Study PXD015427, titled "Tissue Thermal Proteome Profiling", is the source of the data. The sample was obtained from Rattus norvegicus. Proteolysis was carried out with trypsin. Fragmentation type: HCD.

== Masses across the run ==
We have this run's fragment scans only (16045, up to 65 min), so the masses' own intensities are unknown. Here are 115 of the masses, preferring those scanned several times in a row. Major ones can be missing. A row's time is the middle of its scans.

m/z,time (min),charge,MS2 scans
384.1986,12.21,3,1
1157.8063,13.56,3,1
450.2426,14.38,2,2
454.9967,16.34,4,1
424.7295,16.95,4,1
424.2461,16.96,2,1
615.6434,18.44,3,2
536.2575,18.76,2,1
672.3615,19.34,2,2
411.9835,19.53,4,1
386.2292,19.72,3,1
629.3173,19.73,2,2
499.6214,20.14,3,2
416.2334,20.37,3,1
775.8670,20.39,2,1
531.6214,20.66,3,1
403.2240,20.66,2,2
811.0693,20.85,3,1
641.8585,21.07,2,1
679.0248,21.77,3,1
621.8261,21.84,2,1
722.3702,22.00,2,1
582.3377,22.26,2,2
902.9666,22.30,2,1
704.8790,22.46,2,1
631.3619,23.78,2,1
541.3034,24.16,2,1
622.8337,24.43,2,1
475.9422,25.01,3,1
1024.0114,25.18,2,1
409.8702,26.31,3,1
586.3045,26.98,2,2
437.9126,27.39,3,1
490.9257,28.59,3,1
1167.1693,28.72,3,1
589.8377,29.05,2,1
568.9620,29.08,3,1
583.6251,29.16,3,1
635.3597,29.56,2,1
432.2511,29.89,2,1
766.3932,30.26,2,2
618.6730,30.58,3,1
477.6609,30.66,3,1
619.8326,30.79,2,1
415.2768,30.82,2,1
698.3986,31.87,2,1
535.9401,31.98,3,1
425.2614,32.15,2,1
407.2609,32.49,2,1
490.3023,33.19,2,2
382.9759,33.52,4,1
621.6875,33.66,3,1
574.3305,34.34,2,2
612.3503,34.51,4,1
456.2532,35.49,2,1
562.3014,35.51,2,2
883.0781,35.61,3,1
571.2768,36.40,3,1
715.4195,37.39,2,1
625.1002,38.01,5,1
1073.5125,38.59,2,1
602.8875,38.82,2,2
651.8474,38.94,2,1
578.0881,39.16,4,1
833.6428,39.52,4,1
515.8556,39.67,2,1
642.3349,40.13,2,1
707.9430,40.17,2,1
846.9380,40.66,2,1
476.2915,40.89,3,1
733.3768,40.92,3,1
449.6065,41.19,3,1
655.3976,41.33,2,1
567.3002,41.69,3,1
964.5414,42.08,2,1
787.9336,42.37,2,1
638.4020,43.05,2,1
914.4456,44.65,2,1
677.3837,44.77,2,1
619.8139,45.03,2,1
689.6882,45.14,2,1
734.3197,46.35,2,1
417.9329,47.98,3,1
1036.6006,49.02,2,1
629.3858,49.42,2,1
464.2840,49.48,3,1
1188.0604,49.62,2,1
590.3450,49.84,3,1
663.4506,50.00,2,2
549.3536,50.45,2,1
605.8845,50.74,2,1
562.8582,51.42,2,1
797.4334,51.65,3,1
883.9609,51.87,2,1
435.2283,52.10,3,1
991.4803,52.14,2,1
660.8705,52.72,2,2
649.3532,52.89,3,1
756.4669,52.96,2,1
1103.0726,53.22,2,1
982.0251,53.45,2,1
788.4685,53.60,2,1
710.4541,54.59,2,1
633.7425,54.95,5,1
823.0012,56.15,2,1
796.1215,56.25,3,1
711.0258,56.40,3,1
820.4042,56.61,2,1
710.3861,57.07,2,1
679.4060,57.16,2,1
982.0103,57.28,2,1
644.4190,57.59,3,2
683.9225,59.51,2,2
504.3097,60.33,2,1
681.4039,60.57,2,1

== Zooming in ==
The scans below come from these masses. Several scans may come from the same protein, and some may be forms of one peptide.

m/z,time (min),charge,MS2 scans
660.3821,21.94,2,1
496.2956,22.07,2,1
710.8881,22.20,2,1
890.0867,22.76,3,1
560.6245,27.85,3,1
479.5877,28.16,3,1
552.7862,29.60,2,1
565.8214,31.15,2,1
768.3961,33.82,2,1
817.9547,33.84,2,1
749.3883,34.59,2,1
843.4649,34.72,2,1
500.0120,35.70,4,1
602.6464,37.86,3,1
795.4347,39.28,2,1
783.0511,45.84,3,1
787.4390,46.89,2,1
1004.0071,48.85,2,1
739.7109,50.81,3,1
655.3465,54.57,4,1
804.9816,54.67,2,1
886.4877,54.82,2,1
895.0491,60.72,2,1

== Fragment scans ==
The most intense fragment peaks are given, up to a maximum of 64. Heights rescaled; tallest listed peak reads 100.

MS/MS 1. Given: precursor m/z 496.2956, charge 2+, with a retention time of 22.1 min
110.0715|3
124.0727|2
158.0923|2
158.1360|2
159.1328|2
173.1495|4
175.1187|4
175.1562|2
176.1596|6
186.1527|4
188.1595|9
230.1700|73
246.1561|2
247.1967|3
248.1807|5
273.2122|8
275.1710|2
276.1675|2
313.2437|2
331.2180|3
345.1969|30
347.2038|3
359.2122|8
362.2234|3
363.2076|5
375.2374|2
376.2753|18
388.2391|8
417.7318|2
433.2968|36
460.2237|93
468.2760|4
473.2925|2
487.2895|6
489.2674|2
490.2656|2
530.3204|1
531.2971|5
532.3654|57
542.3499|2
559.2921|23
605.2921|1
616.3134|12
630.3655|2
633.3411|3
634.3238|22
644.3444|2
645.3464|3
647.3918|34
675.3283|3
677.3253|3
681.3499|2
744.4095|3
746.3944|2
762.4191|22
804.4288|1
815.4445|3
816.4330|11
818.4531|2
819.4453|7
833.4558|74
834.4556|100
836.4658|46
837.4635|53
Fragment assignments: none
Proposed peptide: unknown

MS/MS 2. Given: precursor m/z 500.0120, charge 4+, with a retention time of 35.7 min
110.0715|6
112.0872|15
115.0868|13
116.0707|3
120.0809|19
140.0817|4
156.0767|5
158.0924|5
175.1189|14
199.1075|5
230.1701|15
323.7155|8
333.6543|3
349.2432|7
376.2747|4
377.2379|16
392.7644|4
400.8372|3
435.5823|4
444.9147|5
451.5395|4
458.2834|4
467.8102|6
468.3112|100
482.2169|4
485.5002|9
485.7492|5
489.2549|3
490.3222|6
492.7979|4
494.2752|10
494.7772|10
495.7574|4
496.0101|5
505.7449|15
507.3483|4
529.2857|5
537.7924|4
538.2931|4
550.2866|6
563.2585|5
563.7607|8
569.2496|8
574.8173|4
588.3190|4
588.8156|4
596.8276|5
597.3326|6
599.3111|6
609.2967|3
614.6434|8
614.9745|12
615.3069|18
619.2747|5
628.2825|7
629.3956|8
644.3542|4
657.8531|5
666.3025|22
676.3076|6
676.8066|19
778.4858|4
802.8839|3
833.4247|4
Fragment assignments:
112.0872	imm R-NH3
120.0809	imm F
158.0924	y1-NH3
175.1189	y1
230.1701	whole tag
323.7155	b3 2+
333.6543	y5 2+
349.2432	a1
377.2379	b1
482.2169	y3
490.3222	b2
494.2752	b6 2+
494.7772	b6 2+ isotope
495.7574	parent-NH3 4+
496.0101	parent-NH3 4+ isotope
505.7449	y8 2+
537.7924	b7 2+
538.2931	b7 2+ isotope
563.2585	y9 2+
569.2496	y4
588.3190	b8 2+
588.8156	b8 2+ isotope
629.3956	b3-NH3
657.8531	b9-NH3 2+
666.3025	y5
676.3076	y11 2+
Proposed peptide: [TMT6plex]-FLRPEDSTRPSC[Carbamidomethyl]FR [confident, 99%]

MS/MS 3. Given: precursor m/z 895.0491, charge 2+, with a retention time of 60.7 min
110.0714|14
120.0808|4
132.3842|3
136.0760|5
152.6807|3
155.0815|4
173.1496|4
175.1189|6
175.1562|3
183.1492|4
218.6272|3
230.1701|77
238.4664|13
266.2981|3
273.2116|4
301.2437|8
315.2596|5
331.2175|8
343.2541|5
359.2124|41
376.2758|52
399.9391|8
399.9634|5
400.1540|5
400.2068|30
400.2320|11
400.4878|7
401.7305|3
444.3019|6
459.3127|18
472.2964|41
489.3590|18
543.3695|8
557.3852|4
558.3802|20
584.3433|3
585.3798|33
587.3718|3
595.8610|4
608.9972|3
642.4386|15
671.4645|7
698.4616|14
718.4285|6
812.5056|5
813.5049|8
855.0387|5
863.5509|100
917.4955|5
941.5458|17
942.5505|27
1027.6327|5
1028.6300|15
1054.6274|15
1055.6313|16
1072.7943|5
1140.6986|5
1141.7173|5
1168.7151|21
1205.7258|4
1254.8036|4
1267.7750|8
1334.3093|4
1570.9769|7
Fragment assignments:
230.1701	whole tag
331.2175	a1
359.2124	b1
376.2758	y1
444.3019	a2
459.3127	y2-CH4SO
472.2964	b2
557.3852	a3
558.3802	y3-CH4SO
585.3798	b3
671.4645	y4-CH4SO
698.4616	b4
718.4285	y4-NH3
812.5056	b5
941.5458	b6
1027.6327	y7-CH4SO
1054.6274	b7
1055.6313	b7 isotope
Proposed peptide: [TMT6plex]-ELIINEILVM[Oxidation]K[TMT6plex] [confident, 99%]

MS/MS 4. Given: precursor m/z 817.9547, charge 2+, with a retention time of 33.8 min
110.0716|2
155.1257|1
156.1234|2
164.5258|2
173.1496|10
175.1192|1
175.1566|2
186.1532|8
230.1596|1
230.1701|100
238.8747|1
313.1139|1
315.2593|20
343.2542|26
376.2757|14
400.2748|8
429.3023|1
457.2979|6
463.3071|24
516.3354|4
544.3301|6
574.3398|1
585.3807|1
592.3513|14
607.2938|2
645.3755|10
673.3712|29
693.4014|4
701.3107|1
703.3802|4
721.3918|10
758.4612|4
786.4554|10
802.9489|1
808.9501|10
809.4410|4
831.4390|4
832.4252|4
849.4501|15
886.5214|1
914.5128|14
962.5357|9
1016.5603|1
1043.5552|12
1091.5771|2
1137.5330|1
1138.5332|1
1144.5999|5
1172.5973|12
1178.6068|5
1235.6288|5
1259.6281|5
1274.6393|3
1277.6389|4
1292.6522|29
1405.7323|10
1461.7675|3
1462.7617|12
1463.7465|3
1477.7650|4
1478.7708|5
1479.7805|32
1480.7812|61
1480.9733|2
Fragment assignments:
230.1701	whole tag
315.2593	a1
343.2542	b1
376.2757	y1
400.2748	b2
429.3023	a3
457.2979	b3
463.3071	y2
516.3354	a4
544.3301	b4
574.3398	y3-H2O
592.3513	y3
645.3755	a5
673.3712	b5
703.3802	y4-H2O
721.3918	y4
758.4612	a6
786.4554	b6
808.9501	parent-H2O 2+
809.4410	parent-NH3 2+
831.4390	y5-H2O
832.4252	y5-NH3
849.4501	y5
886.5214	a7
914.5128	b7
962.5357	y6
1043.5552	b8
1091.5771	y7
1144.5999	a9
1172.5973	b9
1178.6068	y8
1235.6288	y9
1259.6281	b10
1274.6393	y10-H2O
1292.6522	y10
Proposed peptide: [TMT6plex]-IGGSEIQEESK[TMT6plex] [confident, 99%]

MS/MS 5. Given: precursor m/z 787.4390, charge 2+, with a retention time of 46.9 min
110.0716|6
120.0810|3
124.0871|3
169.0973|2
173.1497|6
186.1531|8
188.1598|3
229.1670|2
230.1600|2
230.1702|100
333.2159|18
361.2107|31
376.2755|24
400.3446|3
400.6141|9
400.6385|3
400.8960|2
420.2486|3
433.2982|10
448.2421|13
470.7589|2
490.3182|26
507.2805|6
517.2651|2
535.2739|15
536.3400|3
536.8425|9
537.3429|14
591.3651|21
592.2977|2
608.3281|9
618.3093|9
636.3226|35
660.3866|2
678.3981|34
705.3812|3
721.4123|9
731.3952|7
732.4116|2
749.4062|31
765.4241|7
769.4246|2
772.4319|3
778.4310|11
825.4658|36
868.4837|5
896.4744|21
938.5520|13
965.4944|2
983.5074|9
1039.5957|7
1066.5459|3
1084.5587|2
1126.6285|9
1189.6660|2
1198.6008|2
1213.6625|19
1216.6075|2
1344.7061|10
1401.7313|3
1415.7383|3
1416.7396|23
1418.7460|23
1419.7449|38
Fragment assignments:
120.0810	imm F
230.1702	whole tag
333.2159	a1
361.2107	b1
376.2755	y1
420.2486	a2
433.2982	y2
448.2421	b2
490.3182	y3
507.2805	a3
517.2651	b3-H2O
535.2739	b3
591.3651	y4
608.3281	a4
618.3093	b4-H2O
636.3226	b4
660.3866	y5-H2O
678.3981	y5
721.4123	a5
731.3952	b5-H2O
749.4062	b5
778.4310	parent-H2O 2+
825.4658	y6
868.4837	a6
896.4744	b6
938.5520	y7
965.4944	b7-H2O
983.5074	b7
1039.5957	y8
1066.5459	b8-H2O
1084.5587	b8
1126.6285	y9
1198.6008	b10
1213.6625	y10
Proposed peptide: [TMT6plex]-MSSTIFSTGGK[TMT6plex] [confident, 99%]

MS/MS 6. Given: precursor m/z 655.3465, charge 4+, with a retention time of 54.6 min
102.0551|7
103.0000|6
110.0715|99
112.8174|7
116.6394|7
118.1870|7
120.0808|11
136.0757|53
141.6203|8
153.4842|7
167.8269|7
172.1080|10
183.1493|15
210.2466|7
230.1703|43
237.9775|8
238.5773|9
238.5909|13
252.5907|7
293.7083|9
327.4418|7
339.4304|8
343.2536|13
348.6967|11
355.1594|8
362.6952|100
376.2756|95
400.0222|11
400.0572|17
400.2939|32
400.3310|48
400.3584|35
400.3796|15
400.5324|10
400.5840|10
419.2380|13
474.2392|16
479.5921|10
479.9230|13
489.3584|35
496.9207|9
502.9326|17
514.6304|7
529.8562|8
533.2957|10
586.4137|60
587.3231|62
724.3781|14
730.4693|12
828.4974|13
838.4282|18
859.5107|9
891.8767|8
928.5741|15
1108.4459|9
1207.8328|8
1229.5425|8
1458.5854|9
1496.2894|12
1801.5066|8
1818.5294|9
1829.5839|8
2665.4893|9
Fragment assignments:
102.0551	imm E
110.0715	imm H
136.0757	imm Y
230.1703	whole tag
293.7083	y3 2+
362.6952	b4 2+
376.2756	y1
419.2380	b5 2+
474.2392	b2
489.3584	y2
586.4137	y3
587.3231	b3
724.3781	b4
730.4693	y5
859.5107	y6
Proposed peptide: [TMT6plex]-DELHIIEAEAMNYEGSPIK[TMT6plex] with an M+1 precursor [confident, 98%]

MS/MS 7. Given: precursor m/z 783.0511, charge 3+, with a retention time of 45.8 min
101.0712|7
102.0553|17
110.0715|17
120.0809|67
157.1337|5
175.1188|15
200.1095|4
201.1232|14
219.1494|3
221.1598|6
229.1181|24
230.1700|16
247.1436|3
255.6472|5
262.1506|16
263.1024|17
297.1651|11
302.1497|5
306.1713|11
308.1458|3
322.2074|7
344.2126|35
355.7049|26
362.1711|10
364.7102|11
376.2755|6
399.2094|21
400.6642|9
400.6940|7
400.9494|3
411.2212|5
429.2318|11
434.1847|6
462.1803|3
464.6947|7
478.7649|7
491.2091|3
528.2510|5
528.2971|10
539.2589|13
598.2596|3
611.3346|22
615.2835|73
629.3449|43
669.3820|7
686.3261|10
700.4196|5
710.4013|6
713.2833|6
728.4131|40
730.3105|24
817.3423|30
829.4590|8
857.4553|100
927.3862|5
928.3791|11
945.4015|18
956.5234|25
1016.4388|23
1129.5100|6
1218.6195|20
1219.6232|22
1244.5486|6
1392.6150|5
Fragment assignments:
101.0712	imm Q
102.0553	imm E
110.0715	imm H
120.0809	imm F
175.1188	y1
200.1095	y3 2+
201.1232	internal-TV
219.1494	internal-VF-CO
229.1181	internal-VE
230.1700	whole tag
247.1436	internal-VF
262.1506	y2
263.1024	internal-FD
308.1458	y5 2+
344.2126	b1
362.1711	internal-VFD
399.2094	y3
400.6642	y7-NH3 2+
429.2318	internal-TVEV
464.6947	y8-NH3 2+
491.2091	internal-EVFD
528.2510	y4
528.2971	b3
598.2596	y5-NH3
611.3346	b4-H2O
615.2835	y5
629.3449	b4
700.4196	a5
710.4013	b5-H2O
713.2833	y6-NH3
728.4131	b5
730.3105	y6
817.3423	y7
829.4590	a6
857.4553	b6
927.3862	y8-H2O
928.3791	y8-NH3
945.4015	y8
956.5234	b7
1016.4388	y9
1218.6195	b9
1219.6232	b9 isotope
1244.5486	y11
Proposed peptide: [TMT6plex]-NPSTVEVFDLAQSN[Deamidated]SEHSR [confident, 99%]

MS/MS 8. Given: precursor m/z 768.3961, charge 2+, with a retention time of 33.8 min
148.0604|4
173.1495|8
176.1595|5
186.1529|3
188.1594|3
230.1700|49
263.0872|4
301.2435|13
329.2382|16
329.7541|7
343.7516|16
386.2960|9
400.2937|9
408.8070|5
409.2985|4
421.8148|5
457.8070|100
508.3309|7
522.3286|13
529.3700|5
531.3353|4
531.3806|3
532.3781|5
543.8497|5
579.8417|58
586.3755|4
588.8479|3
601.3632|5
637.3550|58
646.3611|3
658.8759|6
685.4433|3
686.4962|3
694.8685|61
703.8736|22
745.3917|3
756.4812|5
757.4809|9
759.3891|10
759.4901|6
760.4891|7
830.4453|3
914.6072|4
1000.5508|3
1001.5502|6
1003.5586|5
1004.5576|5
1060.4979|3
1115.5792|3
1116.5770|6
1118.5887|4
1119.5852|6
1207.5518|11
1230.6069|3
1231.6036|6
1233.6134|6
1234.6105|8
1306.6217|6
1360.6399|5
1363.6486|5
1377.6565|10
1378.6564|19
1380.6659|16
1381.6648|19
Fragment assignments:
148.0604	y1
230.1700	whole tag
263.0872	y2
301.2435	a1
329.2382	b1
457.8070	b4 2+
522.3286	b5 2+
579.8417	b6 2+
586.3755	internal-K[TMT6plex]LD
637.3550	b7 2+
686.4962	b2
694.8685	b8 2+
759.3891	parent-H2O 2+
914.6072	b4
1207.5518	y8
Proposed peptide: [TMT6plex]-VK[TMT6plex]LDEDDDE [confident, 99%]

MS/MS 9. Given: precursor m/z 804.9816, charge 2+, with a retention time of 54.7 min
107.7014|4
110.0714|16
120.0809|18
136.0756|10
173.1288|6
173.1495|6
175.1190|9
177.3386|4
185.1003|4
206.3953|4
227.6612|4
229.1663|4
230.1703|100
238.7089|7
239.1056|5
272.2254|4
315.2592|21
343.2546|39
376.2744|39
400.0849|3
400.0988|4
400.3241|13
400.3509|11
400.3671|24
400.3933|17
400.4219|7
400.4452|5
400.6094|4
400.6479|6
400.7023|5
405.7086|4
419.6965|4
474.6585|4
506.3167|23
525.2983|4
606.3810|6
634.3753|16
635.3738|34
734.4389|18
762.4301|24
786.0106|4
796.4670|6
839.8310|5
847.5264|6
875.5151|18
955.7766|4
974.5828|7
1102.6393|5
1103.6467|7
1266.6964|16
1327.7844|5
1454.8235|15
Fragment assignments:
136.0756	imm Y
230.1703	whole tag
315.2592	a1
343.2546	b1
376.2744	y1
506.3167	b2
606.3810	a3
634.3753	b3
635.3738	y3
734.4389	y4
762.4301	b4
796.4670	parent-NH3 2+
847.5264	y5
875.5151	b5
974.5828	b6
1102.6393	b7
1103.6467	y7
1266.6964	y8
Proposed peptide: [TMT6plex]-IYQQLVQMK[TMT6plex] [confident, 99%]

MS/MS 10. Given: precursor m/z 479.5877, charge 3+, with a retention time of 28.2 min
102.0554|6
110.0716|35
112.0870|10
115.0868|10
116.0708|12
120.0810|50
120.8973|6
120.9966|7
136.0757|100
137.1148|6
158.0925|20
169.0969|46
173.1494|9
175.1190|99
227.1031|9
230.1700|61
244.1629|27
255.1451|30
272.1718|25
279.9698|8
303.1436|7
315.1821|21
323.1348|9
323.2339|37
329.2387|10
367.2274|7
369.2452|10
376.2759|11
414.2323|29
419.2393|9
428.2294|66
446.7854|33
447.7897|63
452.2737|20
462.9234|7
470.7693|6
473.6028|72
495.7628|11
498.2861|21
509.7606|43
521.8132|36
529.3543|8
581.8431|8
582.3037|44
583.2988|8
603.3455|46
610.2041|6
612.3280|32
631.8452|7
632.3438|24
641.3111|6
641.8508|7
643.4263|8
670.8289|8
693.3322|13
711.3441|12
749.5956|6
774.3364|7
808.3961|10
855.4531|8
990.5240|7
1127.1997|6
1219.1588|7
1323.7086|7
Fragment assignments:
102.0554	imm E
112.0870	imm R-NH3
120.0810	imm F
136.0757	imm Y
158.0925	y1-NH3
175.1190	y1
227.1031	internal-PE
230.1700	whole tag
255.1451	y2-NH3
272.1718	y2
315.1821	b3 2+
419.2393	y3
428.2294	b5 2+
498.2861	b2-NH3
509.7606	b6 2+
582.3037	y4
583.2988	b7 2+
612.3280	b3-NH3
693.3322	y5-H2O
711.3441	y5
808.3961	y6
855.4531	b5
Proposed peptide: [TMT6plex]-RENPEYFPR [confident, 99%]

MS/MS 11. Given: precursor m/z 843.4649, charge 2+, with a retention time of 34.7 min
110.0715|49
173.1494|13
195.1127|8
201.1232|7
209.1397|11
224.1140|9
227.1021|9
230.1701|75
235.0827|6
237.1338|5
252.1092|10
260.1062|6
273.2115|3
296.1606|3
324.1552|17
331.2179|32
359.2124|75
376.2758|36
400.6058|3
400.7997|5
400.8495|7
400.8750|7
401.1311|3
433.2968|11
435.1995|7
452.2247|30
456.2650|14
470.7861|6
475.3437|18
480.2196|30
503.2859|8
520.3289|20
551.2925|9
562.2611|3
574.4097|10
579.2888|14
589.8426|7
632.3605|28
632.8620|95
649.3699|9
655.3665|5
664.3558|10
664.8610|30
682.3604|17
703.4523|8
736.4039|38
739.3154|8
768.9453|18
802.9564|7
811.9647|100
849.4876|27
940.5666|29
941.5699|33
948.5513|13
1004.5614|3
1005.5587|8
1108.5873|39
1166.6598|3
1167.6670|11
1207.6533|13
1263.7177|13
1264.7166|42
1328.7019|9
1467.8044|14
Fragment assignments:
230.1701	whole tag
331.2179	a1
359.2124	b1
376.2758	y1
456.2650	b2
475.3437	y2
574.4097	y3
632.3605	y10-CH4SO 2+
664.3558	y10 2+
682.3604	b4
703.4523	y4
940.5666	y7-CH4SO
941.5699	y7-CH4SO isotope
1004.5614	y7
1166.6598	y9-CH4SO
1263.7177	y10-CH4SO
Proposed peptide: [TMT6plex]-EPPEPGM[Oxidation]EVVK[TMT6plex] [confident, 99%]

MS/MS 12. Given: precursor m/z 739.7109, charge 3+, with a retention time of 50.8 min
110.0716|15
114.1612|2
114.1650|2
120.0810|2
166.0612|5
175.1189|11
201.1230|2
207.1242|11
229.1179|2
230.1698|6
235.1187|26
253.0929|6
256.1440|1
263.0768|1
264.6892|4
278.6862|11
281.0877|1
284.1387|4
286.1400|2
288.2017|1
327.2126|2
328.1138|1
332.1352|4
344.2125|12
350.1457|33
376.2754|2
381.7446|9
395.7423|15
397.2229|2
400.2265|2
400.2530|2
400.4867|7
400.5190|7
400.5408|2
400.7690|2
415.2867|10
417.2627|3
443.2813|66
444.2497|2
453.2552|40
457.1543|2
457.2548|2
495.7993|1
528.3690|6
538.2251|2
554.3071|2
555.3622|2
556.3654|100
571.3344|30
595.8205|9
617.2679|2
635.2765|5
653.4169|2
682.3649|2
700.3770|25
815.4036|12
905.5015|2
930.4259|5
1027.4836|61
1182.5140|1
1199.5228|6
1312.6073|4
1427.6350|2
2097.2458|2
Fragment assignments:
110.0716	imm H
175.1189	y1
201.1230	internal-DI-CO
207.1242	internal-PH-CO
229.1179	internal-DI
230.1698	whole tag
235.1187	internal-PH
253.0929	internal-HD
256.1440	internal-PW-CO
284.1387	internal-PW
286.1400	internal-DIG
288.2017	y2
328.1138	internal-DPD
344.2125	b1
350.1457	internal-PHD
395.7423	b5 2+
397.2229	internal-PWL
415.2867	a2
443.2813	b2
444.2497	b6-H2O 2+
453.2552	b6 2+
457.1543	internal-PDDE
457.2548	y3-NH3
528.3690	a3
554.3071	y4-NH3
556.3654	b3
571.3344	y4
595.8205	b9 2+
635.2765	internal-PHDIGD
653.4169	b4
682.3649	y5-H2O
700.3770	y5
815.4036	y6
905.5015	b6
930.4259	y7
1027.4836	y8
1182.5140	y10-NH3
1199.5228	y10
1312.6073	y11
1427.6350	y12
Proposed peptide: [TMT6plex]-NVIPHDIGDPDDEPWLR [confident, 99%]

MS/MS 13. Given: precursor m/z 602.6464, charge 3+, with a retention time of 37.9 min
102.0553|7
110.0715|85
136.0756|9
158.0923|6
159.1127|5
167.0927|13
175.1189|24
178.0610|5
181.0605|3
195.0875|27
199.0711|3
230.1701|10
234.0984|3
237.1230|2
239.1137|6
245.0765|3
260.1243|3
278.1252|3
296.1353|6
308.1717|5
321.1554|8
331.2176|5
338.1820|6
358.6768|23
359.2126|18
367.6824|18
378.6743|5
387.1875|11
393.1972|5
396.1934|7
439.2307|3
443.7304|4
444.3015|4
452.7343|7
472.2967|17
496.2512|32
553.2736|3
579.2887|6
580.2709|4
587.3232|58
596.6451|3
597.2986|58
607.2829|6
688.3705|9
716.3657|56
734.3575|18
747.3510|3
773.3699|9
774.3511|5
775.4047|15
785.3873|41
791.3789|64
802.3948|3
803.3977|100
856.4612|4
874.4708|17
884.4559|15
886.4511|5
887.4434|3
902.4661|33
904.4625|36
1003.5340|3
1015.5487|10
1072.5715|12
Fragment assignments:
102.0553	imm E
110.0715	imm H
136.0756	imm Y
158.0923	y1-NH3
167.0927	internal-GH-CO
175.1189	y1
195.0875	internal-GH
230.1701	whole tag
239.1137	internal-HT
245.0765	internal-DE
260.1243	internal-TGT
278.1252	internal-GHT-H2O
296.1353	internal-GHT
308.1717	internal-LGH
321.1554	y2-NH3
331.2176	a1
338.1820	y2
358.6768	y6-H2O 2+
359.2126	b1
367.6824	y6 2+
387.1875	y7-H2O 2+
396.1934	y7 2+
439.2307	y3
443.7304	y8-H2O 2+
444.3015	a2
452.7343	y8 2+
472.2967	b2
496.2512	y4
579.2887	y5-H2O
580.2709	y5-NH3
587.3232	b3
596.6451	parent-H2O 3+
597.2986	y5
688.3705	a4
716.3657	b4
734.3575	y6
773.3699	y7-H2O
774.3511	y7-NH3
775.4047	a5
785.3873	b5-H2O
791.3789	y7
803.3977	b5
874.4708	a6
884.4559	b6-H2O
886.4511	y8-H2O
887.4434	y8-NH3
902.4661	b6
904.4625	y8
1003.5340	y9
1015.5487	b7
1072.5715	b8
Proposed peptide: [TMT6plex]-EIDESVLGHTGTYR [confident, 99%]

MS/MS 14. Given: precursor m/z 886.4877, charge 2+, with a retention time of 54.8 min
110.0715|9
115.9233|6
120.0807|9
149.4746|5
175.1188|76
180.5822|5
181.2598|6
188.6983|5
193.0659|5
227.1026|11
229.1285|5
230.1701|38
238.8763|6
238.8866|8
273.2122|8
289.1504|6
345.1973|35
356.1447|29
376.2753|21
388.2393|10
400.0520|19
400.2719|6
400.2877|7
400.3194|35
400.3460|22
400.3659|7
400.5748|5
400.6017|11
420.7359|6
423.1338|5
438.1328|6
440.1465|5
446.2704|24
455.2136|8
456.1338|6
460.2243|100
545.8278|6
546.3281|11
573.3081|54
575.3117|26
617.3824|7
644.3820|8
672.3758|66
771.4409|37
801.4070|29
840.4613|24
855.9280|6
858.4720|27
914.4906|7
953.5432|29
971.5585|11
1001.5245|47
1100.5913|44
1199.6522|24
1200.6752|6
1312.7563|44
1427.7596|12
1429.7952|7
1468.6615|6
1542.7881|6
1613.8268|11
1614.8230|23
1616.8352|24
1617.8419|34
Fragment assignments:
175.1188	y1
227.1026	internal-PE
229.1285	y2-NH3
230.1701	whole tag
345.1973	b1
356.1447	internal-PEE
446.2704	y4
455.2136	internal-PEEV
460.2243	b2
573.3081	b3
575.3117	y5
644.3820	a4
672.3758	b4
771.4409	b5
801.4070	y7
840.4613	b6-H2O
858.4720	b6
914.4906	y8
953.5432	b7-H2O
971.5585	b7
1001.5245	y9
1100.5913	y10
1199.6522	y11
1312.7563	y12
1427.7596	y13
Proposed peptide: [TMT6plex]-DDLVVSLPEEVTAR [confident, 99%]

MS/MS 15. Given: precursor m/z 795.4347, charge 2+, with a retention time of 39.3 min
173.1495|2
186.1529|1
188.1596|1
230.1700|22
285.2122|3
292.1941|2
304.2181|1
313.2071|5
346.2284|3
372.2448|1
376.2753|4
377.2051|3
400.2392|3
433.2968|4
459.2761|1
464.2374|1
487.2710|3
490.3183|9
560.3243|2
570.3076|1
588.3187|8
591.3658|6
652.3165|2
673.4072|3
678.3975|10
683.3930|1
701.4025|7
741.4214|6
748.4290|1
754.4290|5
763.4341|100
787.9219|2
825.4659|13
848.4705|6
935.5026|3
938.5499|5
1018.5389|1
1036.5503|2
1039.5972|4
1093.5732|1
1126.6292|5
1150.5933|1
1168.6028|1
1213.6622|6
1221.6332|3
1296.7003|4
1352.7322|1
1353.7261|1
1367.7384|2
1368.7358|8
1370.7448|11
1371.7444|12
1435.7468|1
Against scan 5, this peptide measures about 15.99 Da heavier. The peaks in common include that scan's y3, y4, y5, y6, y7, y8, y9 and y10. Moved by the same mass: that scan's b1 to 377.2051, b2 to 464.2374, b4 to 652.3165.
Fragment assignments:
230.1700	whole tag
376.2753	y1
377.2051	b1
400.2392	b2-CH4SO
433.2968	y2
464.2374	b2
487.2710	b3-CH4SO
490.3183	y3
588.3187	b4-CH4SO
591.3658	y4
652.3165	b4
678.3975	y5
701.4025	b5-CH4SO
763.4341	parent-CH4SO 2+
825.4659	y6
848.4705	b6-CH4SO
935.5026	b7-CH4SO
938.5499	y7
1036.5503	b8-CH4SO
1039.5972	y8
1093.5732	b9-CH4SO
1126.6292	y9
1150.5933	b10-CH4SO
1213.6622	y10
Proposed peptide: [TMT6plex]-M[Oxidation]SSTIFSTGGK[TMT6plex] [confident, 99%]

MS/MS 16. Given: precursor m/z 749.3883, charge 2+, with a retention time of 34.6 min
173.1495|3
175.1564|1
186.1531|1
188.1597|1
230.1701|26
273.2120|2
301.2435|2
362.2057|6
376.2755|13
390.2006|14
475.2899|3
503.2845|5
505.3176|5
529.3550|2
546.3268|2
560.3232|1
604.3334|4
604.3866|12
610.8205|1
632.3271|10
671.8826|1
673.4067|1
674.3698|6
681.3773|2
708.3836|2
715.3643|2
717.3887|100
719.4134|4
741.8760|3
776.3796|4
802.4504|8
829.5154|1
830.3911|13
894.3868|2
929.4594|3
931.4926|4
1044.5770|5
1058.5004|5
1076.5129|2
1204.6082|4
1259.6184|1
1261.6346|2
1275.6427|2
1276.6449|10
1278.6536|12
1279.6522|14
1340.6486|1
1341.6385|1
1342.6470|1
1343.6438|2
Fragment assignments:
230.1701	whole tag
362.2057	a1
376.2755	y1
390.2006	b1
475.2899	a2
503.2845	b2
505.3176	y2
604.3334	a3
604.3866	y3
632.3271	b3
715.3643	b4-CH4SO
717.3887	parent-CH4SO 2+
719.4134	y4
802.4504	y5-CH4SO
830.3911	b5-CH4SO
894.3868	b5
929.4594	b6-CH4SO
931.4926	y6-CH4SO
1044.5770	y7-CH4SO
1058.5004	b7-CH4SO
Proposed peptide: [TMT6plex]-C[Carbamidomethyl]LEM[Oxidation]DVEK[TMT6plex] [confident, 99%]

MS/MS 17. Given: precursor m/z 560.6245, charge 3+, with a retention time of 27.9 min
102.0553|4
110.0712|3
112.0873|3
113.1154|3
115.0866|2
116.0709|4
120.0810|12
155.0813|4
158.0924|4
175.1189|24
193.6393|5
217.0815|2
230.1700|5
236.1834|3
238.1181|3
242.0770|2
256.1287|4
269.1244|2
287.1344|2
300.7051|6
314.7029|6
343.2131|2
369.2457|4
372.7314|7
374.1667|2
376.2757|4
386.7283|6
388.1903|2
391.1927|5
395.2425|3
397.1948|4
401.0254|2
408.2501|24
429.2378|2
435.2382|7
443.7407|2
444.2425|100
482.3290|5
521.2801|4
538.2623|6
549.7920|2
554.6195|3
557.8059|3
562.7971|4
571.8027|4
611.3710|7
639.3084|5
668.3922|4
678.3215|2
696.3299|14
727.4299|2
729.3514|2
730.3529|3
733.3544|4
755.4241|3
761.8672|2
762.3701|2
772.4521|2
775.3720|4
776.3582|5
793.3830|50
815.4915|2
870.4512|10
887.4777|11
Fragment assignments:
102.0553	imm E
112.0873	imm R-NH3
120.0810	imm F
155.0813	internal-PG
158.0924	y1-NH3
175.1189	y1
193.6393	b1 2+
217.0815	internal-SE
230.1700	whole tag
238.1181	internal-PGT-H2O
256.1287	internal-PGT
287.1344	y2-NH3
314.7029	b3 2+
343.2131	b4 2+
374.1667	y3-NH3
386.7283	b5 2+
388.1903	y7-H2O 2+
391.1927	y3
397.1948	y7 2+
435.2382	b6-H2O 2+
444.2425	b6 2+
482.3290	b2-NH3
521.2801	b8 2+
538.2623	y4
554.6195	parent-H2O 3+
562.7971	b9-H2O 2+
571.8027	b9 2+
611.3710	b3-NH3
639.3084	y5
668.3922	b4-NH3
678.3215	y6-H2O
696.3299	y6
755.4241	b5-NH3
772.4521	b5
775.3720	y7-H2O
776.3582	y7-NH3
793.3830	y7
870.4512	b6-NH3
887.4777	b6
Proposed peptide: [TMT6plex]-RLEGSDPGTFSER [confident, 99%]

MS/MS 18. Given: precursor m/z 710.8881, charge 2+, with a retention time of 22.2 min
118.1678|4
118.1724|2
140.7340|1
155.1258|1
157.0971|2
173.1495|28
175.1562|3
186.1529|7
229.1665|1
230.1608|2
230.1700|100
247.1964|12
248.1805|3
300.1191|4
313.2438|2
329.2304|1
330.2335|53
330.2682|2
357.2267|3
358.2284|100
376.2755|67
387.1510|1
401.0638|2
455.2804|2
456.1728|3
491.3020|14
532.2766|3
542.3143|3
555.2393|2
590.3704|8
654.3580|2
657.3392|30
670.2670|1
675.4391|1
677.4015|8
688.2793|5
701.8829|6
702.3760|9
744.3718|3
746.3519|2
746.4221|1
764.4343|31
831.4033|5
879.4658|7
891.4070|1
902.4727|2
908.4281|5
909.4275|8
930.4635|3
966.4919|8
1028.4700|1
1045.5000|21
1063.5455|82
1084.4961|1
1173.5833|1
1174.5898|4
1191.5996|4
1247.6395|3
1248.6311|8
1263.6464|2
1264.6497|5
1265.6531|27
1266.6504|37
Fragment assignments:
230.1700	whole tag
300.1191	internal-PSD
330.2335	a1
358.2284	b1
376.2755	y1
387.1510	internal-PSDS
455.2804	b2
491.3020	y2
532.2766	y8 2+
542.3143	b3
590.3704	y3
657.3392	b4
677.4015	y4
701.8829	parent-H2O 2+
702.3760	parent-NH3 2+
744.3718	b5
746.4221	y5-H2O
764.4343	y5
831.4033	b6
879.4658	y6
902.4727	a7
930.4635	b7
966.4919	y7
1028.4700	b8-NH3
1045.5000	b8
1063.5455	y8
Proposed peptide: [TMT6plex]-QPSDSSVDK[TMT6plex] [confident, 99%]

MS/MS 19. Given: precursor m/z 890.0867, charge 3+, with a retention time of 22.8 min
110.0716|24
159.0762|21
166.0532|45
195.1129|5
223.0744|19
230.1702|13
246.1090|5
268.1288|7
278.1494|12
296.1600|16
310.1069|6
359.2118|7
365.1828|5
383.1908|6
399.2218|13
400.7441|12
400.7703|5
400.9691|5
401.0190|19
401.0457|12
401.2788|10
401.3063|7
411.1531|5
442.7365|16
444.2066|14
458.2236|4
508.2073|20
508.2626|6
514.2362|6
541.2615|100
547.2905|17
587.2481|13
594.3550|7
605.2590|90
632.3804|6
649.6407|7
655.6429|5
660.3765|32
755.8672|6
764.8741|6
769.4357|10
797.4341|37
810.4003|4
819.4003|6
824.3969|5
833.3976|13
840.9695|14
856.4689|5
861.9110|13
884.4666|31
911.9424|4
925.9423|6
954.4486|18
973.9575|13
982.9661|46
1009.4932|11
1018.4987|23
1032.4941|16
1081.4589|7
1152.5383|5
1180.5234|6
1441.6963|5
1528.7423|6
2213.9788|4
Fragment assignments:
110.0716	imm H
159.0762	y2-CH4SO
166.0532	y1
195.1129	internal-PP
223.0744	y2
230.1702	whole tag
246.1090	y3-CH4SO
278.1494	internal-PPT-H2O
296.1600	internal-PPT
310.1069	y3
359.2118	b1
383.1908	internal-PPTS
399.2218	b5 2+
411.1531	y4
442.7365	b6 2+
444.2066	y5-CH4SO
508.2073	y5
541.2615	y6-CH4SO
547.2905	b3
587.2481	y6-H2O
605.2590	y6
632.3804	a4
660.3765	b4
755.8672	b13-H2O 2+
764.8741	b13 2+
769.4357	a5
797.4341	b5
824.3969	b14-H2O 2+
833.3976	b14 2+
856.4689	a6
861.9110	b15 2+
884.4666	b6
925.9423	b16 2+
954.4486	b17 2+
973.9575	b18-H2O 2+
982.9661	b18 2+
1032.4941	b19 2+
1441.6963	b12
1528.7423	b13
Proposed peptide: [TMT6plex]-ETSLHSPSNTSASHGQGGVPPTSGM[Oxidation] [confident, 99%]

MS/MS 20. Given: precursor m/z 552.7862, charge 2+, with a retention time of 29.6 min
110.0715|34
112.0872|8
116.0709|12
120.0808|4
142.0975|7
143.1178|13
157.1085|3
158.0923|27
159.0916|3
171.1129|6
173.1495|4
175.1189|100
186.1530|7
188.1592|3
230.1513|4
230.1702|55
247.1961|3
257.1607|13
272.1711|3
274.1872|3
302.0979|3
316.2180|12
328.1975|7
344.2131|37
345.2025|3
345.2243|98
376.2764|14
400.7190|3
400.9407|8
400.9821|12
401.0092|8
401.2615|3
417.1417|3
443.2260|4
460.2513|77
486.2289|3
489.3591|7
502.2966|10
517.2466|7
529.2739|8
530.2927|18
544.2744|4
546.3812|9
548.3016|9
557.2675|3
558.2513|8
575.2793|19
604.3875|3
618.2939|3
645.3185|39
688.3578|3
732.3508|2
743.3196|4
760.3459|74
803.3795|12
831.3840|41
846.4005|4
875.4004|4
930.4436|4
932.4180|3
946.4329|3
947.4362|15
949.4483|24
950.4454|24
Fragment assignments:
112.0872	imm R-NH3
143.1178	internal-AV-CO
157.1085	y1-H2O
158.0923	y1-NH3
159.0916	imm W
171.1129	internal-AV
175.1189	y1
230.1702	whole tag
257.1607	y2-NH3
274.1872	y2
302.0979	internal-N[Deamidated]DA
316.2180	a1
328.1975	y3-NH3
344.2131	b1
345.2243	y3
417.1417	internal-WN[Deamidated]D
443.2260	y4-NH3
460.2513	y4
502.2966	a2
530.2927	b2
544.2744	parent-NH3 2+
557.2675	y5-H2O
558.2513	y5-NH3
575.2793	y5
645.3185	b3
732.3508	a4
743.3196	b4-NH3
760.3459	b4
831.3840	b5
930.4436	b6
Proposed peptide: [TMT6plex]-NWN[Deamidated]DAVR [confident, 99%]

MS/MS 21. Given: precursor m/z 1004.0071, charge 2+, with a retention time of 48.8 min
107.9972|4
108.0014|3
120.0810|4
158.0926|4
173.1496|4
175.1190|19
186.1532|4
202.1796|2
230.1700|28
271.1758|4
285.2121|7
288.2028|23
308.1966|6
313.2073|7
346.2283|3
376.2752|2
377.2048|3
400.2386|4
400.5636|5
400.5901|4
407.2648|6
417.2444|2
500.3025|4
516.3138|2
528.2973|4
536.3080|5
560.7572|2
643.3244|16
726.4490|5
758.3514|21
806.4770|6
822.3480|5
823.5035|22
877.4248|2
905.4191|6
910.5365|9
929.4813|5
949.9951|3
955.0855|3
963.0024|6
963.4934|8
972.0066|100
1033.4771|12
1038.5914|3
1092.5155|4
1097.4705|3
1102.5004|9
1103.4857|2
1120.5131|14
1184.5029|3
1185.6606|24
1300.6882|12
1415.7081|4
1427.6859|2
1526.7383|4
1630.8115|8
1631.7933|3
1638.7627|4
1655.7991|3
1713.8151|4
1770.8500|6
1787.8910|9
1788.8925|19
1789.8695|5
Fragment assignments:
120.0810	imm F
158.0926	y1-NH3
175.1190	y1
230.1700	whole tag
271.1758	y2-NH3
288.2028	y2
308.1966	internal-PPI
377.2048	b1
400.2386	b2-CH4SO
407.2648	internal-PPIV
417.2444	y3
516.3138	y4
528.2973	b3-CH4SO
536.3080	internal-PPIVE
643.3244	b4-CH4SO
726.4490	y6
758.3514	b5-CH4SO
806.4770	y7-NH3
822.3480	b5
823.5035	y7
905.4191	b6-CH4SO
910.5365	y8
972.0066	parent-CH4SO 2+
1033.4771	b7-CH4SO
1038.5914	y9
1097.4705	b7
1120.5131	b8-CH4SO
1184.5029	b8
1185.6606	y10
1300.6882	y11
1415.7081	y12
1526.7383	y13-NH3
1630.8115	y14
1655.7991	b13-CH4SO
Proposed peptide: [TMT6plex]-M[Oxidation]SQDDFQSPPIVELR [confident, 99%]

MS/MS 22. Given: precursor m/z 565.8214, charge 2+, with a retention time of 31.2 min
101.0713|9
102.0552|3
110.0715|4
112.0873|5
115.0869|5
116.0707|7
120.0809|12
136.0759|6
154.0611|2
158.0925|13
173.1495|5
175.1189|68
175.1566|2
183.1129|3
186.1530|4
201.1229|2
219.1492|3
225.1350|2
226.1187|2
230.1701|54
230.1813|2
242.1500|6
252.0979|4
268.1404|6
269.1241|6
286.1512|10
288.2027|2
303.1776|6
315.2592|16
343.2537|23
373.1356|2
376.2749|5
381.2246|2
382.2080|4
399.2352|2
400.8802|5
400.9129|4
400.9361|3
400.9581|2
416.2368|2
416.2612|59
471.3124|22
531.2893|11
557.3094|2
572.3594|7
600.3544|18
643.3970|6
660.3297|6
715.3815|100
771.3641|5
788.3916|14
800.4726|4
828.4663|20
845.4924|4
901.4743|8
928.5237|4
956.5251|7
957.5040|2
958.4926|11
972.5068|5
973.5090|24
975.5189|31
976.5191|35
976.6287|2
Fragment assignments:
101.0713	imm Q
102.0552	imm E
112.0873	imm R-NH3
158.0925	y1-NH3
175.1189	y1
230.1701	whole tag
242.1500	internal-LQ
286.1512	y2-NH3
303.1776	y2
315.2592	a1
343.2537	b1
373.1356	internal-QED
399.2352	y3-NH3
416.2612	y3
471.3124	b2
531.2893	y4
557.3094	parent-NH3 2+
572.3594	a3
600.3544	b3
660.3297	y5
715.3815	b4
771.3641	y6-NH3
788.3916	y6
800.4726	a5
828.4663	b5
928.5237	a6
956.5251	b6
Proposed peptide: [TMT6plex]-LQEDLQR [fairly confident, 95%]

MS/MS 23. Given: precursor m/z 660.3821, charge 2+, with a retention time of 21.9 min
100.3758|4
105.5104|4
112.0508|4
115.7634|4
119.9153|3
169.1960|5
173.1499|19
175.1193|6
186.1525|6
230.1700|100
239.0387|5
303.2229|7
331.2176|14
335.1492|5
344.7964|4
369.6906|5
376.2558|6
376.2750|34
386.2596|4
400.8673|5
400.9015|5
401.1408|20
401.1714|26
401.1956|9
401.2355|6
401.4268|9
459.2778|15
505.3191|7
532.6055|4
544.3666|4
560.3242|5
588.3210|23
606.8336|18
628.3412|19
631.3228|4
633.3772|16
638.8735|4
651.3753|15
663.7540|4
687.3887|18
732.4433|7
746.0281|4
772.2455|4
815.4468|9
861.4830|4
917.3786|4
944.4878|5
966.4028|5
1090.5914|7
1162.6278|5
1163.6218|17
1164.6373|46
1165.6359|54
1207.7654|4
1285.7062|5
Fragment assignments:
230.1700	whole tag
303.2229	a1
331.2176	b1
376.2750	y1
459.2778	b2
505.3191	y2
560.3242	a3
588.3210	b3
633.3772	y3
651.3753	parent-H2O 2+
687.3887	b4
732.4433	y4
815.4468	b5
861.4830	y5
944.4878	b6
Proposed peptide: [TMT6plex]-TQEVQEK[TMT6plex] [confident, 99%]

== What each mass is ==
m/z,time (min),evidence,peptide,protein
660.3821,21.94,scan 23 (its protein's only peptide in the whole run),[TMT6plex]-TQEVQEK[TMT6plex],Pik3r5 (rests on one peptide)
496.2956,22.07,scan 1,no label,-
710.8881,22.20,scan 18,[TMT6plex]-QPSDSSVDK[TMT6plex],Htt
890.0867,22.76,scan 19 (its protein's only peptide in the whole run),[TMT6plex]-ETSLHSPSNTSASHGQGGVPPTSGM[Oxidation],Sypl1 (rests on one peptide)
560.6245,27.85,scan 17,[TMT6plex]-RLEGSDPGTFSER,Bach2
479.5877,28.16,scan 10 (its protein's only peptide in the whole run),[TMT6plex]-RENPEYFPR,Mief1 (rests on one peptide)
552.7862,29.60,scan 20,[TMT6plex]-NWN[Deamidated]DAVR,Clec4m
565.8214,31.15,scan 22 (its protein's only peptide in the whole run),[TMT6plex]-LQEDLQR,Sipa1 (rests on one peptide)
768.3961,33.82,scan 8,[TMT6plex]-VK[TMT6plex]LDEDDDE,Npm1
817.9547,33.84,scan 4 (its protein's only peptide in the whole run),[TMT6plex]-IGGSEIQEESK[TMT6plex],Parp9 (rests on one peptide)
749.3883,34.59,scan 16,[TMT6plex]-C[Carbamidomethyl]LEM[Oxidation]DVEK[TMT6plex],Pak2 (or a close relative)
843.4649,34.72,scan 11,[TMT6plex]-EPPEPGM[Oxidation]EVVK[TMT6plex],Pfas
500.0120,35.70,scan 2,[TMT6plex]-FLRPEDSTRPSC[Carbamidomethyl]FR,Pfas
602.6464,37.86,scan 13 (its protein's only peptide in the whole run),[TMT6plex]-EIDESVLGHTGTYR,Timm44 (rests on one peptide)
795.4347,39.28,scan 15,[TMT6plex]-M[Oxidation]SSTIFSTGGK[TMT6plex],Pak2
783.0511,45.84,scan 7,[TMT6plex]-NPSTVEVFDLAQSN[Deamidated]SEHSR,Pfas
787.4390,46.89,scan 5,[TMT6plex]-MSSTIFSTGGK[TMT6plex],Pak2
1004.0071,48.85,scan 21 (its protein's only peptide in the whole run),[TMT6plex]-M[Oxidation]SQDDFQSPPIVELR,Elmo2 (rests on one peptide)
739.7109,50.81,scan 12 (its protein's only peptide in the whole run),[TMT6plex]-NVIPHDIGDPDDEPWLR,Gba2 (rests on one peptide)
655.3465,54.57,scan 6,[TMT6plex]-DELHIIEAEAMNYEGSPIK[TMT6plex] with an M+1 precursor,a variant or close relative of Npm1
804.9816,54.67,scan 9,[TMT6plex]-IYQQLVQMK[TMT6plex],Clec4m
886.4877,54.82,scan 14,[TMT6plex]-DDLVVSLPEEVTAR,Bach2
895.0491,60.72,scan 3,[TMT6plex]-ELIINEILVM[Oxidation]K[TMT6plex],Pak2

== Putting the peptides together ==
- Scans 2, 7 and 11: 3 peptides of Phosphoribosylformylglycinamidine synthase (Pfas, D4AB17). These scans cover residues 213-231, 283-296 and 441-451 of its 1337 residues.
- Scans 3, 5, 15 and 16: 3 peptides of Serine/threonine-protein kinase PAK 2 (Pak2, Q64303). These scans cover residues 18-28, 289-299 and 480-487 of its 524 residues. 1 of the peptides could also come from a close relative.
- Scans 6 and 8: 2 peptides of Nucleophosmin (Npm1, P13084) or of its close relatives.
- Scans 9 and 20: 2 peptides of Cd209b protein (Clec4m, Q5BK08). These scans cover residues 185-193 and 223-229 of its 333 residues.
- Scans 14 and 17: 2 peptides of BTB domain and CNC homolog 2 (Bach2, A0A8I6AMQ4). These scans cover residues 79-92 and 800-812 of its 846 residues.